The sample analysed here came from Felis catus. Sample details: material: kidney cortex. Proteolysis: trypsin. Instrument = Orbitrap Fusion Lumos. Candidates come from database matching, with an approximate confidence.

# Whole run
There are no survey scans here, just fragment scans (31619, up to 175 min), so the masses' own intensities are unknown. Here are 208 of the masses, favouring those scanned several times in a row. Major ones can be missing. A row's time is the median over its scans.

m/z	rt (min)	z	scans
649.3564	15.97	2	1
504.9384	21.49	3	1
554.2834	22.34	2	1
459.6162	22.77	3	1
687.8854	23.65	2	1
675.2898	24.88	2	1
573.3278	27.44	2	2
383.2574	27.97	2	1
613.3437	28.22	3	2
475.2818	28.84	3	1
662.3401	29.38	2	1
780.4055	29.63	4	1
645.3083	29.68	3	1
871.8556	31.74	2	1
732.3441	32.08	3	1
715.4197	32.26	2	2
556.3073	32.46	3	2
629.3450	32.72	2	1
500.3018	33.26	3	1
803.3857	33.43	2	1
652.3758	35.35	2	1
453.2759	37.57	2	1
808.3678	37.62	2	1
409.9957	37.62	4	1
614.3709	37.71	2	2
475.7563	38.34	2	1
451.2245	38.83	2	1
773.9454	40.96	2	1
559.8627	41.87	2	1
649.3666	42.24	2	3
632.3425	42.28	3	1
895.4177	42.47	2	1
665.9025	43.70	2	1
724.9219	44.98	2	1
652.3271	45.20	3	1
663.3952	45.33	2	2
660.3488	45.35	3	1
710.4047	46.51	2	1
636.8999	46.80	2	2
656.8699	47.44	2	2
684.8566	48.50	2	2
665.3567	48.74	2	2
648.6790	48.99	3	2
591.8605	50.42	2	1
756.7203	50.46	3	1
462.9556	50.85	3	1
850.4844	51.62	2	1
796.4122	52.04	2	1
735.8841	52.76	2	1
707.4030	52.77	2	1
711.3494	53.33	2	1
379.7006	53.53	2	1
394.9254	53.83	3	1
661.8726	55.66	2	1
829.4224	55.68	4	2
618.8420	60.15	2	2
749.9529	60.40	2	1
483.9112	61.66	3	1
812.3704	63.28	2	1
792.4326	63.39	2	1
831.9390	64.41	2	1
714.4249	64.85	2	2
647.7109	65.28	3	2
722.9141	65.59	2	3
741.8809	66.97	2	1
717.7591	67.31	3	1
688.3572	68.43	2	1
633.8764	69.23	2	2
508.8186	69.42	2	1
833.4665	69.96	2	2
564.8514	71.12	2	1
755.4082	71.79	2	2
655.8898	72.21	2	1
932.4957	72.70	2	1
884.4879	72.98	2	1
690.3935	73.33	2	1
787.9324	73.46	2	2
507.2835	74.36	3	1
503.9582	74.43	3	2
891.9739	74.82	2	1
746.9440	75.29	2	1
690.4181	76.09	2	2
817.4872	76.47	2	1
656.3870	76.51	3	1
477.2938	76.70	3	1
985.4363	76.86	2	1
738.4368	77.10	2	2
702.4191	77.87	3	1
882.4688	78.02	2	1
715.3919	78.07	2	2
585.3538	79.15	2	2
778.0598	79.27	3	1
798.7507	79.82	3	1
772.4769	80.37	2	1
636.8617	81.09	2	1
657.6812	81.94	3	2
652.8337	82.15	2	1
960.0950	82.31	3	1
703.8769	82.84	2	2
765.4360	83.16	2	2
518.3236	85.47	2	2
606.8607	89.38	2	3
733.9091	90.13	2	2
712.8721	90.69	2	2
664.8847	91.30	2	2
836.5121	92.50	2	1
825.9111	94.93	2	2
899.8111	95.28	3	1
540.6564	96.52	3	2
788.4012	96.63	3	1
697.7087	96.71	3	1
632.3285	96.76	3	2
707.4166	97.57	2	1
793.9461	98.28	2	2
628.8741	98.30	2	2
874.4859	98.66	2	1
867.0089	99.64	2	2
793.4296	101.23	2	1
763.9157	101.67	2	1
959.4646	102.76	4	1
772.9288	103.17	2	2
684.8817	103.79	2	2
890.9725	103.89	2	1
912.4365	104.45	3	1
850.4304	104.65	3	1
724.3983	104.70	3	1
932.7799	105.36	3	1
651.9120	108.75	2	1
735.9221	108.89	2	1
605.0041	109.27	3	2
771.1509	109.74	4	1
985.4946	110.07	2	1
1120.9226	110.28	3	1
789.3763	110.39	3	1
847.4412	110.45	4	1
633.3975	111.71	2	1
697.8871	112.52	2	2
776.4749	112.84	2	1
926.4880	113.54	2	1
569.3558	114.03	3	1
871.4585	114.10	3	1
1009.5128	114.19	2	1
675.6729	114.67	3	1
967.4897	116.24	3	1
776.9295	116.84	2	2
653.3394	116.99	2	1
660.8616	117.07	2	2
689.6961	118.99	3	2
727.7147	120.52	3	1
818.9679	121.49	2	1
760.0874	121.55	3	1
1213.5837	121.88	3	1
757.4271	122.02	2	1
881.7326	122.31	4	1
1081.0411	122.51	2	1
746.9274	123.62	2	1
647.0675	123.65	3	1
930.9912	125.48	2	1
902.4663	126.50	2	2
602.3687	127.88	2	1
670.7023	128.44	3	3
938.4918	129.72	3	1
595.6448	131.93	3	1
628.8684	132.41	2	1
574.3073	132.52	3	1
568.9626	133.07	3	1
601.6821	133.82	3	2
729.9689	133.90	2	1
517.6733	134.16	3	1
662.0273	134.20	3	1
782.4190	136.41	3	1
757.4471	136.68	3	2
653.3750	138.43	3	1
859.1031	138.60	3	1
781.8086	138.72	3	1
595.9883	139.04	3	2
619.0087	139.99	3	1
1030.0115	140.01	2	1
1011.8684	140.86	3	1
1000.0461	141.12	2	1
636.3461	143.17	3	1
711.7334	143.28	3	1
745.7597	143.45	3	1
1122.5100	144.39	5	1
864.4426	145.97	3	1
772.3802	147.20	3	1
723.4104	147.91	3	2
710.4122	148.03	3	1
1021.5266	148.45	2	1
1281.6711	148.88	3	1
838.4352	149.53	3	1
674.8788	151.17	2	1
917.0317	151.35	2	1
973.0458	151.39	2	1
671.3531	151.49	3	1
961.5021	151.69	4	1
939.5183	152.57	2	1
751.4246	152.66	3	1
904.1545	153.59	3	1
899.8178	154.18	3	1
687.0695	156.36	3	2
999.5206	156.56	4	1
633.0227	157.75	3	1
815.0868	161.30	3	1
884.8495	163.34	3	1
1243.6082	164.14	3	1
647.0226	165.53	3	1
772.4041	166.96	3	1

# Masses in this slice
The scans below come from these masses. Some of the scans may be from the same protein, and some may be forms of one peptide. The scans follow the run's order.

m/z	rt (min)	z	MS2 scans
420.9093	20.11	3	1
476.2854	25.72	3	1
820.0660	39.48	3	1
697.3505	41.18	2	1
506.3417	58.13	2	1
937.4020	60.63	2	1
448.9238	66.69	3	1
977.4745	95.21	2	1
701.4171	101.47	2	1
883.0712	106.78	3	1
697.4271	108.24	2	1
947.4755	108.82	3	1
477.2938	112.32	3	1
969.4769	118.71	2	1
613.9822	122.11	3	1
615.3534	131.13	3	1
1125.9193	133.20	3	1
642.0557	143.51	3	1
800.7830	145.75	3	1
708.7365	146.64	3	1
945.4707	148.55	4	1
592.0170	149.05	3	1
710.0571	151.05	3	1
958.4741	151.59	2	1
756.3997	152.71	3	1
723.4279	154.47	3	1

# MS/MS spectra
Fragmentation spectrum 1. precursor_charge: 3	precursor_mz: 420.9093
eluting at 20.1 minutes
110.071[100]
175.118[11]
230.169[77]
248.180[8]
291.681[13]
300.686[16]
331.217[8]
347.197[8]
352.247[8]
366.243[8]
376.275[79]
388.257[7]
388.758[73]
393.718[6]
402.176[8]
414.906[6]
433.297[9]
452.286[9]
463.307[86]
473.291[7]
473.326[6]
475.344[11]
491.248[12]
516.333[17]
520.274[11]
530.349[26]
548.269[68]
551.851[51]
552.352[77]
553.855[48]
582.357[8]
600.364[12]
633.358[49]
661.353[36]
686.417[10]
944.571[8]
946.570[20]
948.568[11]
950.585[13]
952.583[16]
Ion assignments: 376.275 [y1], 463.307 [y2], 600.364 [y3], 300.686 [y3++], 331.217 [b1], 491.248 [b2], 548.269 [b3], 661.353 [b4], 582.357 [y3-H2O], 291.681 [y3-H2O++], 520.274 [a3], 633.358 [a4], 414.906 [parent-H2O+++], 110.071 [immonium H], 230.169 [whole tag]
Possible sequences:
1) (+229.16)-TC(+57.02)GIHSK(+229.16) [0.99]

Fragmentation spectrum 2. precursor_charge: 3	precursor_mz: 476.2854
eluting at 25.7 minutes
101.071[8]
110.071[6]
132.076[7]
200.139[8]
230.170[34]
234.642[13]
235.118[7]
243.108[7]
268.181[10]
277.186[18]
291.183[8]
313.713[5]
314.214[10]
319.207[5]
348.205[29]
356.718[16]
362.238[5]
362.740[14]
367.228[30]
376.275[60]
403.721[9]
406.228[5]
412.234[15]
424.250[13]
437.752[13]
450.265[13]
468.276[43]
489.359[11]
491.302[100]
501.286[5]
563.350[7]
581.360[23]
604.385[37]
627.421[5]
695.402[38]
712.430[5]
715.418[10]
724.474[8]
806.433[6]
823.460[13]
Ion assignments: 376.275 [y1], 491.302 [y2], 604.385 [y3], 367.228 [b1], 468.276 [b2], 234.642 [b2++], 581.360 [b3], 291.183 [b3++], 695.402 [b4], 348.205 [b4++], 823.460 [b5], 412.234 [b5++], 715.418 [y4-NH3], 450.265 [b2-H2O], 563.350 [b3-H2O], 806.433 [b5-NH3], 403.721 [b5-NH3++], 243.108 [internal NQ], 101.071 [immonium Q], 110.071 [immonium H], 230.170 [whole tag]
Possible sequences:
1) (+229.16)-HTLNQIDK(+229.16) [0.99]

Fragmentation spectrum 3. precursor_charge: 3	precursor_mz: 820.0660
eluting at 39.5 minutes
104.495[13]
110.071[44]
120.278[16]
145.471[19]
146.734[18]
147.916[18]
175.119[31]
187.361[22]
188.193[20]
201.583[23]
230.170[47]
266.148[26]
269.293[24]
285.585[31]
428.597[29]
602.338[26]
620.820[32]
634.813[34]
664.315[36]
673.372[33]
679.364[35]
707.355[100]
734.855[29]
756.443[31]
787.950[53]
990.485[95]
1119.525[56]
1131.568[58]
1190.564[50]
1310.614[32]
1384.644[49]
Ion assignments: 175.119 [y1], 990.485 [y9], 1119.525 [y10], 1190.564 [y11], 664.315 [y12++], 1384.644 [y13], 602.338 [b3], 673.372 [b4], 1131.568 [b8], 634.813 [b9++], 734.855 [b11++], 110.071 [immonium H], 230.170 [whole tag]
Possible sequences:
1) (+229.16)-KEDAC(+57.02)QLGHAEGPC(+57.02)LGMVTR [0.60]
2) K(+229.16)EDAC(+57.02)QLGHAEGPC(+57.02)LGMVTR [0.30]
These differ only in where the modification sits.

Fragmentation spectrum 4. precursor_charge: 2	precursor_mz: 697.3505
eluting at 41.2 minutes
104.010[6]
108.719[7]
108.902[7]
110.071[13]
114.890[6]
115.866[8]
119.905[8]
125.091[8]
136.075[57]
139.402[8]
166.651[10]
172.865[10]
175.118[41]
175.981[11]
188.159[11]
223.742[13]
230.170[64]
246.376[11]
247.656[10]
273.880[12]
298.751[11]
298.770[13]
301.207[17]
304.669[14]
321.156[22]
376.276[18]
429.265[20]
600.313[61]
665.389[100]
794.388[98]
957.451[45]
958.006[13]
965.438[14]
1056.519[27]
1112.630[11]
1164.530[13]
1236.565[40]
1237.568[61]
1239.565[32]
Ion assignments: 175.118 [y1], 600.313 [y4], 965.438 [y7], 301.207 [b1], 429.265 [b2], 794.388 [b5], 957.451 [b6], 1056.519 [b7], 321.156 [y2-NH3], 136.075 [immonium Y], 230.170 [whole tag]
Possible sequences:
1) (+229.16)-AQSYDYVYR [0.99]

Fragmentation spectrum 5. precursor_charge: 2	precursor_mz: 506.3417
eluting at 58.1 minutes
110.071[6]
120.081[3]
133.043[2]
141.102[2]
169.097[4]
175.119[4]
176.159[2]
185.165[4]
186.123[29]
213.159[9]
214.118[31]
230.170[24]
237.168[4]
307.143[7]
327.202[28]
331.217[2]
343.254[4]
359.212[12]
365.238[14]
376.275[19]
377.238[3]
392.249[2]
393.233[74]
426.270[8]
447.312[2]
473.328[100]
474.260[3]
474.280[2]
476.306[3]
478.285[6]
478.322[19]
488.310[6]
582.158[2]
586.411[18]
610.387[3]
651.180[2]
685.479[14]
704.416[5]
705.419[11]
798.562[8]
Ion assignments: 376.275 [y1], 473.328 [y2], 586.411 [y3], 685.479 [y4], 798.562 [y5], 214.118 [b2], 327.202 [b3], 426.270 [b4], 186.123 [a2], 185.165 [internal VI-CO], 213.159 [internal VI], 230.170 [whole tag]
Possible sequences:
1) NVIVIPK(+229.16) [0.98]

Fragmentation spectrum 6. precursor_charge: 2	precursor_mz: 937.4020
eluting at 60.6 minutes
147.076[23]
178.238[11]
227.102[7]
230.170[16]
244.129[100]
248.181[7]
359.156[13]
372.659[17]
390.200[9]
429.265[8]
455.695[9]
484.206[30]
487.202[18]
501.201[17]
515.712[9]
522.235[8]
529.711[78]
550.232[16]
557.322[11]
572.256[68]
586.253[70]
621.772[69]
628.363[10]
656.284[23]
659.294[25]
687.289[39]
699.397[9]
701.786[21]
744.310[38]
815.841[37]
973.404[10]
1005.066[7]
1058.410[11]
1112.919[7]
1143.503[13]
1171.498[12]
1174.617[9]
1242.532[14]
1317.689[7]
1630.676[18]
Ion assignments: 147.076 [y1], 244.129 [y2], 359.156 [y3], 390.200 [b1], 550.232 [b2], 687.289 [b3], 744.310 [b4], 1058.410 [b7], 529.711 [b7++], 1171.498 [b8], 586.253 [b8++], 1242.532 [b9], 621.772 [b9++], 701.786 [b10++], 1630.676 [b12], 815.841 [b12++], 227.102 [y2-NH3], 522.235 [a2], 659.294 [a3], 1143.503 [a8], 230.170 [whole tag]
Possible sequences:
1) (+229.16)-C(+57.02)C(+57.02)HGPC(+57.02)GLAC(+57.02)LDPQ [0.99]

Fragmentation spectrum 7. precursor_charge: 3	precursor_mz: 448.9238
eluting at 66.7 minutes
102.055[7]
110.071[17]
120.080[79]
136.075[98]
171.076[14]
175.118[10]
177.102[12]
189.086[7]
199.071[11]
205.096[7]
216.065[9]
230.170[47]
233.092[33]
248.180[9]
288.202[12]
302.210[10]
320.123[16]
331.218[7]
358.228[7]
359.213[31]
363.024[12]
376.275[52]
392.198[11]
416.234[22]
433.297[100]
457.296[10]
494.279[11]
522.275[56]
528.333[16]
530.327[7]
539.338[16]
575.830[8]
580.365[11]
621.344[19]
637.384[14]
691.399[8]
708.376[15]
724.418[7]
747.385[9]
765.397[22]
Ion assignments: 376.275 [y1], 433.297 [y2], 580.365 [y3], 637.384 [y4], 724.418 [y5], 359.213 [b1], 522.275 [b2], 621.344 [b3], 708.376 [b4], 765.397 [b5], 747.385 [b5-H2O], 331.218 [a1], 494.279 [a2], 177.102 [internal GF-CO], 205.096 [internal GF], 102.055 [immonium E], 120.080 [immonium F], 136.075 [immonium Y], 230.170 [whole tag]
Possible sequences:
1) (+229.16)-EYVSGFGK(+229.16) [0.99]

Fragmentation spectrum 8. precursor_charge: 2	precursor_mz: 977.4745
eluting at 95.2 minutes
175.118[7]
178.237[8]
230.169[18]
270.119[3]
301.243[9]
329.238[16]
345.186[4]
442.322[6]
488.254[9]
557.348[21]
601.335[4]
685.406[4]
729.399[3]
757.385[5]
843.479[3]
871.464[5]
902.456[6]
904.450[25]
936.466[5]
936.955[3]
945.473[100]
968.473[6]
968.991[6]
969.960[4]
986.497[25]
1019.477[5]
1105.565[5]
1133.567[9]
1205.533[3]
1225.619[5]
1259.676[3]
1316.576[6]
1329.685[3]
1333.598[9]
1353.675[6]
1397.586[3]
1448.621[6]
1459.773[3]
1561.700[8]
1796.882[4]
Ion assignments: 175.118 [y1], 1397.586 [y12], 329.238 [b1], 442.322 [b2], 557.348 [b3], 685.406 [b4], 871.464 [b6], 986.497 [b7], 1133.567 [b8], 1329.685 [b10], 345.186 [y3-CH4SO], 757.385 [y7-CH4SO], 904.450 [y8-CH4SO], 1019.477 [y9-CH4SO], 1205.533 [y11-CH4SO], 1333.598 [y12-CH4SO], 1448.621 [y13-CH4SO], 1561.700 [y14-CH4SO], 301.243 [a1], 843.479 [a6], 1105.565 [a8], 945.473 [parent-CH4SO++], 968.473 [parent-H2O++], 230.169 [whole tag]
Possible sequences:
1) (+229.16)-VLDQGEDFPVSEM(+15.99)SR [0.99]

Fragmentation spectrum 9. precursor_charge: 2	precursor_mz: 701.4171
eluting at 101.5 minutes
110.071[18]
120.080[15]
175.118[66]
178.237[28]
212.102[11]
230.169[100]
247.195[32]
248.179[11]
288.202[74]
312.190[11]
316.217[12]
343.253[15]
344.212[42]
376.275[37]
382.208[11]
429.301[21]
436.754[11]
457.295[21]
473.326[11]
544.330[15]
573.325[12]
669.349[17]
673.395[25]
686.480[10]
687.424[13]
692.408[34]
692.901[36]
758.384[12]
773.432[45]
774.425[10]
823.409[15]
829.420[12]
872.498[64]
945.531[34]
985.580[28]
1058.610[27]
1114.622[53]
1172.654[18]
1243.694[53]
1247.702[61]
Ion assignments: 175.118 [y1], 288.202 [y2], 945.531 [y9], 1058.610 [y10], 344.212 [b1], 457.295 [b2], 544.330 [b3], 773.432 [b6], 872.498 [b7], 985.580 [b8], 1114.622 [b9], 316.217 [a1], 429.301 [a2], 692.408 [parent-H2O++], 692.901 [parent-NH3++], 230.169 [whole tag]
Possible sequences:
1) (+229.16)-NLSGTAVLELR [0.99]

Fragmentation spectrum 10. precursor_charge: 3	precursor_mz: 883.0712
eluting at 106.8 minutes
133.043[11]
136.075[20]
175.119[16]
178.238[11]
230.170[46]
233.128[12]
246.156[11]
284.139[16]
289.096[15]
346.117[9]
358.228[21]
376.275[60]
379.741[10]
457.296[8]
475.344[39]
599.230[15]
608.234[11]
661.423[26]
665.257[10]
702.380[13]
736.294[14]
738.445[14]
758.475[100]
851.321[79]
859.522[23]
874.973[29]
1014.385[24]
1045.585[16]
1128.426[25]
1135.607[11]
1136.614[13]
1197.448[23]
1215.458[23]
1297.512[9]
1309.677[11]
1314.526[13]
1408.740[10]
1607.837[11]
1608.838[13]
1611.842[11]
Ion assignments: 376.275 [y1], 475.344 [y2], 661.423 [y3], 758.475 [y4], 379.741 [y4++], 859.522 [y5], 1045.585 [y7], 665.257 [b3], 736.294 [b4], 851.321 [b5], 1014.385 [b6], 1128.426 [b7], 1215.458 [b8], 1314.526 [b9], 1197.448 [b8-H2O], 284.139 [internal PW], 289.096 [internal C(+57.02)Q], 346.117 [internal C(+57.02)QG], 133.043 [immonium C(cam)], 136.075 [immonium Y], 230.170 [whole tag]
Possible sequences:
1) (+229.16)-DC(+57.02)C(+57.02)ADYNSVC(+57.02)QGETPWVK(+229.16) [0.99]

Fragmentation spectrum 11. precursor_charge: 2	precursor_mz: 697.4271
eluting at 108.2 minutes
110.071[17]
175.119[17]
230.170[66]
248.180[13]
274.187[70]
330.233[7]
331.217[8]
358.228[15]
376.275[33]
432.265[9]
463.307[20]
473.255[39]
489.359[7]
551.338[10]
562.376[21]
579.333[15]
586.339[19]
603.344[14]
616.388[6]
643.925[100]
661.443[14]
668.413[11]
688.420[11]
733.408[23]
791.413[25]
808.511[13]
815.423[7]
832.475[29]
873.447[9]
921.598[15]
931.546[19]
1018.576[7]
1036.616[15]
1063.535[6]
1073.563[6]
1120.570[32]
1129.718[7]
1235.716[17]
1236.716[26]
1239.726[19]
Ion assignments: 376.275 [y1], 463.307 [y2], 562.376 [y3], 661.443 [y4], 808.511 [y5], 921.598 [y6], 1036.616 [y7], 358.228 [b1], 473.255 [b2], 586.339 [b3], 733.408 [b4], 832.475 [b5], 931.546 [b6], 1018.576 [b7], 330.233 [a1], 688.420 [parent-H2O++], 230.170 [whole tag]
Possible sequences:
1) (+229.16)-QDLFVVSK(+229.16) [0.99]

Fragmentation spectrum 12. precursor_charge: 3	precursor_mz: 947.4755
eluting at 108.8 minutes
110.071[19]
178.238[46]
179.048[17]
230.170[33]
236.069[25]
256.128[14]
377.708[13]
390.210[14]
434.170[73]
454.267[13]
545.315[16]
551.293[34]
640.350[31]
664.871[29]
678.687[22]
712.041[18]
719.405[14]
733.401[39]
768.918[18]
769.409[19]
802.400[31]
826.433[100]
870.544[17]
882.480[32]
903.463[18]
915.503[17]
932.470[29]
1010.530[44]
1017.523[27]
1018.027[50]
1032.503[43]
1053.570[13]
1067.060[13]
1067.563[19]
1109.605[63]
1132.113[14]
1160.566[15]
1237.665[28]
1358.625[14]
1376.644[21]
Ion assignments: 390.210 [y3], 640.350 [y5], 882.480 [y7], 1010.530 [y8], 1109.605 [y9], 1237.665 [y10], 545.315 [b3], 903.463 [b6], 1032.503 [b7], 1160.566 [b8], 1376.644 [b10], 1358.625 [b10-H2O], 110.071 [immonium H], 230.170 [whole tag]
Possible sequences:
1) (+229.16)-SLDEQTEQSENLQVQLEHLQSR [0.99]

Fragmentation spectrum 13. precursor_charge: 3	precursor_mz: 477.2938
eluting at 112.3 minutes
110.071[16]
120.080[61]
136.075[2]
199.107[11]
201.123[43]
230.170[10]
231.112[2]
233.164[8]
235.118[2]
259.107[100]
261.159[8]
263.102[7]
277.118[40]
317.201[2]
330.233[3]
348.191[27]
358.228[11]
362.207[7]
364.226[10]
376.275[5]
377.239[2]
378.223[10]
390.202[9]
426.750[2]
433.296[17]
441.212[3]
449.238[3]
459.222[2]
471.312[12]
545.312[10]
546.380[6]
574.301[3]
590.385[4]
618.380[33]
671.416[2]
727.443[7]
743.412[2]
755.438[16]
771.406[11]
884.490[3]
Ion assignments: 376.275 [y1], 433.296 [y2], 546.380 [y3], 330.233 [y4++], 317.201 [b1], 545.312 [b3], 771.406 [b5], 884.490 [b6], 743.412 [a5], 230.170 [whole tag]
Possible sequences:
1) (+229.16)-SIDPELLGK(+229.16) [0.90]

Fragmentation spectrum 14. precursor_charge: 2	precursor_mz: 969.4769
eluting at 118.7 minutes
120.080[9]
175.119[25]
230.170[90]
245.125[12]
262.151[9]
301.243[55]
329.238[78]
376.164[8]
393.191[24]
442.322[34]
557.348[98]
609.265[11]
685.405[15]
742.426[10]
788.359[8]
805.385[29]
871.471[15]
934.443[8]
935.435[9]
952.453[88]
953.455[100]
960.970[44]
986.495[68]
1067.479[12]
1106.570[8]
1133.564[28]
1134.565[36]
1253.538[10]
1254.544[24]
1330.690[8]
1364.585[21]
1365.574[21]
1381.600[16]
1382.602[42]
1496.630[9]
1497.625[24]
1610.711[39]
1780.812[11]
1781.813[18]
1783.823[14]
Against scan 8, the neutral mass is about 16.00 Da lighter. The peaks in common include that scan's b1, b2, b3, b4, b6, b7, b8 and y1. Shifted by that mass: that scan's y12 to 1381.600.
Ion assignments: 175.119 [y1], 262.151 [y2], 393.191 [y3], 609.265 [y5], 805.385 [y7], 952.453 [y8], 1067.479 [y9], 1253.538 [y11], 1381.600 [y12], 1496.630 [y13], 329.238 [b1], 442.322 [b2], 557.348 [b3], 685.405 [b4], 742.426 [b5], 871.471 [b6], 986.495 [b7], 1133.564 [b8], 245.125 [y2-NH3], 376.164 [y3-NH3], 788.359 [y7-NH3], 934.443 [y8-H2O], 935.435 [y8-NH3], 1364.585 [y12-NH3], 301.243 [a1], 960.970 [parent-NH3++], 120.080 [immonium F], 230.170 [whole tag], 953.455 [y8 iso1], 1134.565 [b8 iso1]
Possible sequences:
1) (+229.16)-VLDQGEDFPVSEMSR [0.99]

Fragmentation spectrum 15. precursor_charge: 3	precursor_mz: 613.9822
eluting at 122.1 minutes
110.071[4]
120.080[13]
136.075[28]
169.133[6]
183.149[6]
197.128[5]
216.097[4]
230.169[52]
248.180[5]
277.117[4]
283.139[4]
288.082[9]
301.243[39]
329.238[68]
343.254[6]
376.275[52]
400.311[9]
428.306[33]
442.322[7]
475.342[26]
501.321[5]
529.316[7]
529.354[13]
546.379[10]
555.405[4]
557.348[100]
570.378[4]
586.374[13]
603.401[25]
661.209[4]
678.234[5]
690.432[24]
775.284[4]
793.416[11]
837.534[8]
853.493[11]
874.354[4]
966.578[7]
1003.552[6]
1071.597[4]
Ion assignments: 376.275 [y1], 475.342 [y2], 546.379 [y3], 603.401 [y4], 690.432 [y5], 853.493 [y6], 966.578 [y7], 288.082 [b3], 678.234 [b6], 775.284 [b7], 874.354 [b8], 529.354 [y3-NH3], 586.374 [y4-NH3], 661.209 [b6-NH3], 216.097 [internal SGA], 120.080 [immonium F], 136.075 [immonium Y], 230.169 [whole tag]
Possible sequences:
1) DGDFENPVLYSGAVK(+229.16) [0.99]

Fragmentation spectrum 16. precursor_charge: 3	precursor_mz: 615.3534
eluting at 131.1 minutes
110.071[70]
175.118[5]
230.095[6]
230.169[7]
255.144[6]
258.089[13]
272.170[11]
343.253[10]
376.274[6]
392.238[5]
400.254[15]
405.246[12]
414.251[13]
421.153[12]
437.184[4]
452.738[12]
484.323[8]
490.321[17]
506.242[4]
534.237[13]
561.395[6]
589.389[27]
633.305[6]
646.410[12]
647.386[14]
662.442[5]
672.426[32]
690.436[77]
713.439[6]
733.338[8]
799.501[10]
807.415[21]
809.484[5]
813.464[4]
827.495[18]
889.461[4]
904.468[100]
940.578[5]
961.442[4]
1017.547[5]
Ion assignments: 175.118 [y1], 272.170 [y2], 484.323 [y4], 647.386 [y5], 807.415 [y6], 904.468 [y7], 452.738 [y7++], 1017.547 [y8], 343.253 [b1], 490.321 [b2], 589.389 [b3], 690.436 [b4], 827.495 [b5], 414.251 [b5++], 940.578 [b6], 255.144 [y2-NH3], 672.426 [b4-H2O], 809.484 [b5-H2O], 405.246 [b5-H2O++], 561.395 [a3], 662.442 [a4], 799.501 [a5], 230.095 [internal PC(+57.02)-CO], 258.089 [internal PC(+57.02)], 421.153 [internal PC(+57.02)Y], 437.184 [internal C(+57.02)YL], 534.237 [internal IPC(+57.02)Y], 633.305 [internal PC(+57.02)YLV], 110.071 [immonium H], 230.169 [whole tag]
Possible sequences:
1) (+229.16)-LFVTHIPC(+57.02)YLVPR [0.99]

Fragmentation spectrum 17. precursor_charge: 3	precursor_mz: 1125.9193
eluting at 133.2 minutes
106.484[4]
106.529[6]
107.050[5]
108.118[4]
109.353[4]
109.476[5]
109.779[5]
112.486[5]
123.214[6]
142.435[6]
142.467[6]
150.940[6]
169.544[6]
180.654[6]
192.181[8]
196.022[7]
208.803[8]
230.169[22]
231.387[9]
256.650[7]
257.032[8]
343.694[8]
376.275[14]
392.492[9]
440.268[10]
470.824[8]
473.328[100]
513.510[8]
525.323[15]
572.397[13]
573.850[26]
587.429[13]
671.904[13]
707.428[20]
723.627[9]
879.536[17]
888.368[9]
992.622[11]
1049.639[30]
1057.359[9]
Ion assignments: none made
Possible sequences: not identified

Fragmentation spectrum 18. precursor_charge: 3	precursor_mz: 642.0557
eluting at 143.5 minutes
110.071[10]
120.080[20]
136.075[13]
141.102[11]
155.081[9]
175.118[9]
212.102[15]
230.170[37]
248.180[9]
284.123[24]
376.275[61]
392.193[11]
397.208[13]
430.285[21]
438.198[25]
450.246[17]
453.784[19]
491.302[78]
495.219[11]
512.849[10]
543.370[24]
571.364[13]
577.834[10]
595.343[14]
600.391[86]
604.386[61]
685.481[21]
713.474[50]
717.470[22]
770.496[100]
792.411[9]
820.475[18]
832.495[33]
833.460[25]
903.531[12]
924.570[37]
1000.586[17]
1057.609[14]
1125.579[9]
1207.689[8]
Ion assignments: 376.275 [y1], 491.302 [y2], 604.386 [y3], 717.470 [y4], 832.495 [y5], 903.531 [y6], 1000.586 [y7], 1057.609 [y8], 577.834 [y9++], 430.285 [b2], 543.370 [b3], 600.391 [b4], 713.474 [b5], 770.496 [b6], 924.570 [b8], 1207.689 [b11], 685.481 [a5], 155.081 [internal GP], 212.102 [internal GPG], 284.123 [internal PAD], 397.208 [internal PADL], 438.198 [internal PGPAD], 230.170 [whole tag]
Possible sequences:
1) (+229.16)-TVLGIGPGPADLIDK(+229.16) [0.99]

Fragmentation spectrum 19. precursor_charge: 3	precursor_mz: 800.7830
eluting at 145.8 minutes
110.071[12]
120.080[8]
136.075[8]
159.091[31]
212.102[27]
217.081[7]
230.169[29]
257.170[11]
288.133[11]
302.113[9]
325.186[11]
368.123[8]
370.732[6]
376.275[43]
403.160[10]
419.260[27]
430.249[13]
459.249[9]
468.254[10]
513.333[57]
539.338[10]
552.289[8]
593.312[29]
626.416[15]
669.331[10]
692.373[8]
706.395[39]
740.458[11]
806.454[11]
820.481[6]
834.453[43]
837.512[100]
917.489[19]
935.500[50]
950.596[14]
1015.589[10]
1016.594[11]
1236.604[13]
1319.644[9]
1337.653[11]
Ion assignments: 376.275 [y1], 513.333 [y2], 257.170 [y2++], 626.416 [y3], 740.458 [y4], 370.732 [y4++], 837.512 [y5], 419.260 [y5++], 950.596 [y6], 430.249 [b2], 593.312 [b3], 706.395 [b4], 834.453 [b5], 935.500 [b6], 1236.604 [b8], 1337.653 [b9], 820.481 [y5-NH3], 917.489 [b6-H2O], 1319.644 [b9-H2O], 806.454 [a5], 212.102 [internal PN], 217.081 [internal DT], 288.133 [internal TW], 302.113 [internal WD], 325.186 [internal LPN], 403.160 [internal TWD], 110.071 [immonium H], 136.075 [immonium Y], 159.091 [immonium W], 230.169 [whole tag]
Possible sequences:
1) (+229.16)-AEYLQTWDTLLPNIHK(+229.16) [0.99]

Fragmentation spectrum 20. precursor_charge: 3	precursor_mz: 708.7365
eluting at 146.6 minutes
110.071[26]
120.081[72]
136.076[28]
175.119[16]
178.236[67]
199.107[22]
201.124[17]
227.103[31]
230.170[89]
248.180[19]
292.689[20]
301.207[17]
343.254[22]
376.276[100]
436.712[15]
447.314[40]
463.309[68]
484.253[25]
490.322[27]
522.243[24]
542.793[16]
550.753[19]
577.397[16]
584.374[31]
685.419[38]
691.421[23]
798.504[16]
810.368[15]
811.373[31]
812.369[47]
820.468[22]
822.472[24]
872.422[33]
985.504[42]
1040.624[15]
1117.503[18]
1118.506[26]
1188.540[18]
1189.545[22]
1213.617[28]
Ion assignments: 376.276 [y1], 447.314 [y2], 584.374 [y3], 292.689 [y3++], 685.419 [y4], 798.504 [y5], 1040.624 [y7], 301.207 [b1], 872.422 [b6], 985.504 [b7], 1213.617 [b9], 110.071 [immonium H], 230.170 [whole tag]
Possible sequences:
1) (+229.16)-APDEETLVELLTHAK(+229.16) [0.99]

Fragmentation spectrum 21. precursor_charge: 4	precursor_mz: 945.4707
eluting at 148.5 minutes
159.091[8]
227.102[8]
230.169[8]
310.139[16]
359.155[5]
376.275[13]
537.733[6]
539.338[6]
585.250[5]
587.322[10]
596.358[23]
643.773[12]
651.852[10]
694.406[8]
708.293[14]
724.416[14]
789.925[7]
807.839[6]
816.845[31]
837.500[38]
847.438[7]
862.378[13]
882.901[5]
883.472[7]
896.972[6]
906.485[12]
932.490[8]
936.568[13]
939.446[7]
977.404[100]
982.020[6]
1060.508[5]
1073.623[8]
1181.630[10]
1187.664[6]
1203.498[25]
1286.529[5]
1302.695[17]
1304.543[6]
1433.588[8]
Ion assignments: 376.275 [y1], 539.338 [y2], 596.358 [y3], 724.416 [y4], 837.500 [y5], 936.568 [y6], 1073.623 [y7], 1187.664 [y8], 1302.695 [y9], 651.852 [y9++], 789.925 [y11++], 847.438 [y12++], 896.972 [y13++], 932.490 [y14++], 982.020 [y15++], 587.322 [b3], 862.378 [b5], 977.404 [b6], 1203.498 [b8], 1304.543 [b9], 1433.588 [b10], 1286.529 [b9-H2O], 227.102 [internal PE], 359.155 [internal TEQ], 585.250 [internal PETEQ], 230.169 [whole tag]
Possible sequences:
1) (+229.16)-ELDC(+57.02)DDPETEQAALVAVDYIN(+0.98)NHVLQGYK(+229.16) [0.80]
2) (+229.16)-ELDC(+57.02)DDPETEQAALVAVDYINN(+0.98)HVLQGYK(+229.16) [0.15]
These differ only in where the modification sits.

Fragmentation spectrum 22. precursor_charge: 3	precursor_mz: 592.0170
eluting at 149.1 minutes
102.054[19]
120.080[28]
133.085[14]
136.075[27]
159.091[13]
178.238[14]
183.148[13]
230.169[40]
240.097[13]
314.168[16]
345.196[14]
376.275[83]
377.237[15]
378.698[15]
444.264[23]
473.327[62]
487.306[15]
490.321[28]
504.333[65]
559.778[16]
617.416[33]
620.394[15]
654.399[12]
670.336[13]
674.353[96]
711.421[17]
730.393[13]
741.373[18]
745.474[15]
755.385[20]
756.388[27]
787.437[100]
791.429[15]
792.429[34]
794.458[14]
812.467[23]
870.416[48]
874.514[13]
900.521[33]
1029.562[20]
Ion assignments: 376.275 [y1], 504.333 [y2], 617.416 [y3], 745.474 [y4], 874.514 [y5], 674.353 [b4], 787.437 [b5], 900.521 [b6], 1029.562 [b7], 487.306 [y2-NH3], 102.054 [immonium E], 230.169 [whole tag]
Possible sequences:
1) (+229.16)-ELSDLIEQLQK(+229.16) [0.99]

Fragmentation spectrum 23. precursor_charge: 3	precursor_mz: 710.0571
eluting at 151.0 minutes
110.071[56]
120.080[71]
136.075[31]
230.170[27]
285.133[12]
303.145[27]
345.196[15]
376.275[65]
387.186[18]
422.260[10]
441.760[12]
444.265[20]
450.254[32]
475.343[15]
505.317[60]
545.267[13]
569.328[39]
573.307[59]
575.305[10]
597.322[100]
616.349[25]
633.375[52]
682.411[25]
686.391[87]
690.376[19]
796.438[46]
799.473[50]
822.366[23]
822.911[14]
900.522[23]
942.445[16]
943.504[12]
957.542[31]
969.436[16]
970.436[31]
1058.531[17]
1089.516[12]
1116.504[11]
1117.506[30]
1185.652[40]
Ion assignments: 376.275 [y1], 505.317 [y2], 633.375 [y3], 796.438 [y4], 943.504 [y5], 1058.531 [y6], 345.196 [b1], 444.265 [b2], 573.307 [b3], 686.391 [b4], 799.473 [b5], 900.522 [b6], 957.542 [b7], 1185.652 [b9], 616.349 [y3-NH3], 387.186 [internal TGLD], 120.080 [immonium F], 136.075 [immonium Y], 230.170 [whole tag]
Possible sequences:
1) (+229.16)-DVELLTGLDFYQEK(+229.16) [0.99]

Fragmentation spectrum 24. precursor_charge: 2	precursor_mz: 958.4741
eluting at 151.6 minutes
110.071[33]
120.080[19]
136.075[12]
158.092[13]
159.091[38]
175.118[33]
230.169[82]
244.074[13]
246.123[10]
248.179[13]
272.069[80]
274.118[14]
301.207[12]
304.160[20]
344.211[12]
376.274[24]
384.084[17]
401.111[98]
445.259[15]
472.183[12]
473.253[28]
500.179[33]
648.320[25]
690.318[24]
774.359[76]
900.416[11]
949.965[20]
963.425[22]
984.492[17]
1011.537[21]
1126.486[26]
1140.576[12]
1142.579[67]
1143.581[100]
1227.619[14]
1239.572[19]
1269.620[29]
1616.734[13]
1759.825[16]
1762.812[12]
Ion assignments: 175.118 [y1], 304.160 [y2], 690.318 [y5], 1142.579 [y9], 344.211 [b1], 473.253 [b2], 774.359 [b4], 984.492 [b6], 158.092 [y1-NH3], 445.259 [a2], 159.091 [immonium W], 230.169 [whole tag]
Possible sequences:
1) (+229.16)-NEWDPIIEWAEER [0.99]

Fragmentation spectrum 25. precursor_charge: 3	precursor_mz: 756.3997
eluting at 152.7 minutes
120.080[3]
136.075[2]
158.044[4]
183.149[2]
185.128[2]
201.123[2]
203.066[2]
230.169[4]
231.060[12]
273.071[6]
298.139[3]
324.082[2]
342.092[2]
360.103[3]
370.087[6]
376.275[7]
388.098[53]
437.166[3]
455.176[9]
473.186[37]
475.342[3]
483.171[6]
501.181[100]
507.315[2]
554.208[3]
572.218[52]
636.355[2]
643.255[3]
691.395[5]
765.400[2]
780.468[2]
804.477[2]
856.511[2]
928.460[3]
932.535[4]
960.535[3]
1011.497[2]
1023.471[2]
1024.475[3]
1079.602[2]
Ion assignments: 376.275 [y1], 507.315 [y2], 636.355 [y3], 765.400 [y4], 928.460 [y5], 691.395 [b4], 804.477 [b5], 932.535 [b6], 1079.602 [b7], 1011.497 [y6-CH4SO], 120.080 [immonium F], 136.075 [immonium Y], 230.169 [whole tag]
Possible sequences:
1) (+229.16)-SLFNIQFLM(+15.99)YEEMK(+229.16) [0.90]

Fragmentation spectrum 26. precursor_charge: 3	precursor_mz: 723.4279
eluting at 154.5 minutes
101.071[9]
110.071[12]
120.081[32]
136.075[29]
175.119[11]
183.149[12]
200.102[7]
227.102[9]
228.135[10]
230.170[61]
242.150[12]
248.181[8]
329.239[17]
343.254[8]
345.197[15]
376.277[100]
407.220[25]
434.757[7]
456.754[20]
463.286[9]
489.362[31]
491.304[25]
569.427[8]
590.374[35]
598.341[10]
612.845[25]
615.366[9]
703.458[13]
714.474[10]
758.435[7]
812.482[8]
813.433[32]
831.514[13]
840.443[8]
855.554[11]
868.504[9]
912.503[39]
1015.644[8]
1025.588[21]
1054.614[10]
Ion assignments: 376.277 [y1], 491.304 [y2], 590.374 [y3], 703.458 [y4], 831.514 [y5], 1015.644 [y7], 345.197 [b1], 598.341 [b4], 813.433 [b7], 912.503 [b8], 1025.588 [b9], 200.102 [internal QA], 228.135 [internal AGV], 242.150 [internal IQ], 101.071 [immonium Q], 230.170 [whole tag]
Possible sequences:
1) (+229.16)-N(+0.98)GPVSAGVIQALQLVDK(+229.16) [0.99]

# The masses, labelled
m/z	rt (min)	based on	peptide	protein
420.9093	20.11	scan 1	(+229.16)-TC(+57.02)GIHSK(+229.16)	ENPP3
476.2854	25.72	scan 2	(+229.16)-HTLNQIDK(+229.16)	AHSG
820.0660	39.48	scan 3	(+229.16)-KEDAC(+57.02)QLGHAEGPC(+57.02)LGMVTR (site uncertain)	AMBP
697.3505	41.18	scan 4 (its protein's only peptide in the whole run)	(+229.16)-AQSYDYVYR	AACS (rests on one peptide)
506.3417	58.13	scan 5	NVIVIPK(+229.16)	NADP-dependent oxidoreductase domain-containing protein (A0ABI7XRY6)
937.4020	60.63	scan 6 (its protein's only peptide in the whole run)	(+229.16)-C(+57.02)C(+57.02)HGPC(+57.02)GLAC(+57.02)LDPQ	PI3 (rests on one peptide)
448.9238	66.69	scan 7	(+229.16)-EYVSGFGK(+229.16)	ENPP3
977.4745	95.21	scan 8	(+229.16)-VLDQGEDFPVSEM(+15.99)SR	ERP29
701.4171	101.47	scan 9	(+229.16)-NLSGTAVLELR	RNPEP
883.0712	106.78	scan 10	(+229.16)-DC(+57.02)C(+57.02)ADYNSVC(+57.02)QGETPWVK(+229.16)	ENPP3
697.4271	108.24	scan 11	(+229.16)-QDLFVVSK(+229.16)	NADP-dependent oxidoreductase domain-containing protein (A0ABI7XRY6)
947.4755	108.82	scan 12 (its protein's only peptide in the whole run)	(+229.16)-SLDEQTEQSENLQVQLEHLQSR	CCDC102A (rests on one peptide)
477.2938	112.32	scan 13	(+229.16)-SIDPELLGK(+229.16)	GNS
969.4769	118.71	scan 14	(+229.16)-VLDQGEDFPVSEMSR	ERP29
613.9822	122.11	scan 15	DGDFENPVLYSGAVK(+229.16)	ERP29
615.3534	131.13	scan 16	(+229.16)-LFVTHIPC(+57.02)YLVPR	Sulfotransferase (A0ABI7XJ22)
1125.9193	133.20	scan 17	unassigned	-
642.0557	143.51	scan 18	(+229.16)-TVLGIGPGPADLIDK(+229.16)	PTRH2
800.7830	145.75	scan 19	(+229.16)-AEYLQTWDTLLPNIHK(+229.16)	ENPP3
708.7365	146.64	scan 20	(+229.16)-APDEETLVELLTHAK(+229.16)	PTRH2
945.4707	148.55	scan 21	(+229.16)-ELDC(+57.02)DDPETEQAALVAVDYIN(+0.98)NHVLQGYK(+229.16) (site uncertain)	AHSG
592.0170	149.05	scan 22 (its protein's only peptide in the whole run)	(+229.16)-ELSDLIEQLQK(+229.16)	PPL (rests on one peptide)
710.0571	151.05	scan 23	(+229.16)-DVELLTGLDFYQEK(+229.16)	ENPP3
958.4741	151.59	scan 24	(+229.16)-NEWDPIIEWAEER	ATPAF2
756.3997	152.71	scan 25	(+229.16)-SLFNIQFLM(+15.99)YEEMK(+229.16)	Sulfotransferase (A0ABI7XJ22)
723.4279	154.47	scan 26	(+229.16)-N(+0.98)GPVSAGVIQALQLVDK(+229.16)	ENPP3

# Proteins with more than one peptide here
- Scans 1, 7, 10, 19, 23 and 26: 6 peptides of Ectonucleotide pyrophosphatase/phosphodiesterase family member 3 (ENPP3, A0ABI7XG65). These scans cover residues 124-141, 171-186, 189-195, 331-347, 628-635 and 840-853 of its 874 residues.
- Scans 2 and 21: 2 peptides of Alpha-2-HS-glycoprotein (AHSG, A0ABI7YYG7). These scans cover residues 29-65 of its 361 residues.
- Scans 5 and 11: 2 peptides of NADP-dependent oxidoreductase domain-containing protein (A0ABI7XRY6). These scans cover residues 377-384 and 557-563 of its 616 residues.
- Scans 8, 14 and 15: 2 peptides of Endoplasmic reticulum resident protein 29 (ERP29, A0ABI8AEB0). These scans cover residues 123-137 and 209-223 of its 261 residues.
- Scans 16 and 25: 2 peptides of Sulfotransferase (LOC101091113, A0ABI7XJ22). These scans cover residues 114-126 and 193-206 of its 308 residues.
- Scans 18 and 20: 2 peptides of peptidyl-tRNA hydrolase (PTRH2, A0ABI7Z4W9). These scans cover residues 121-135 and 158-172 of its 180 residues.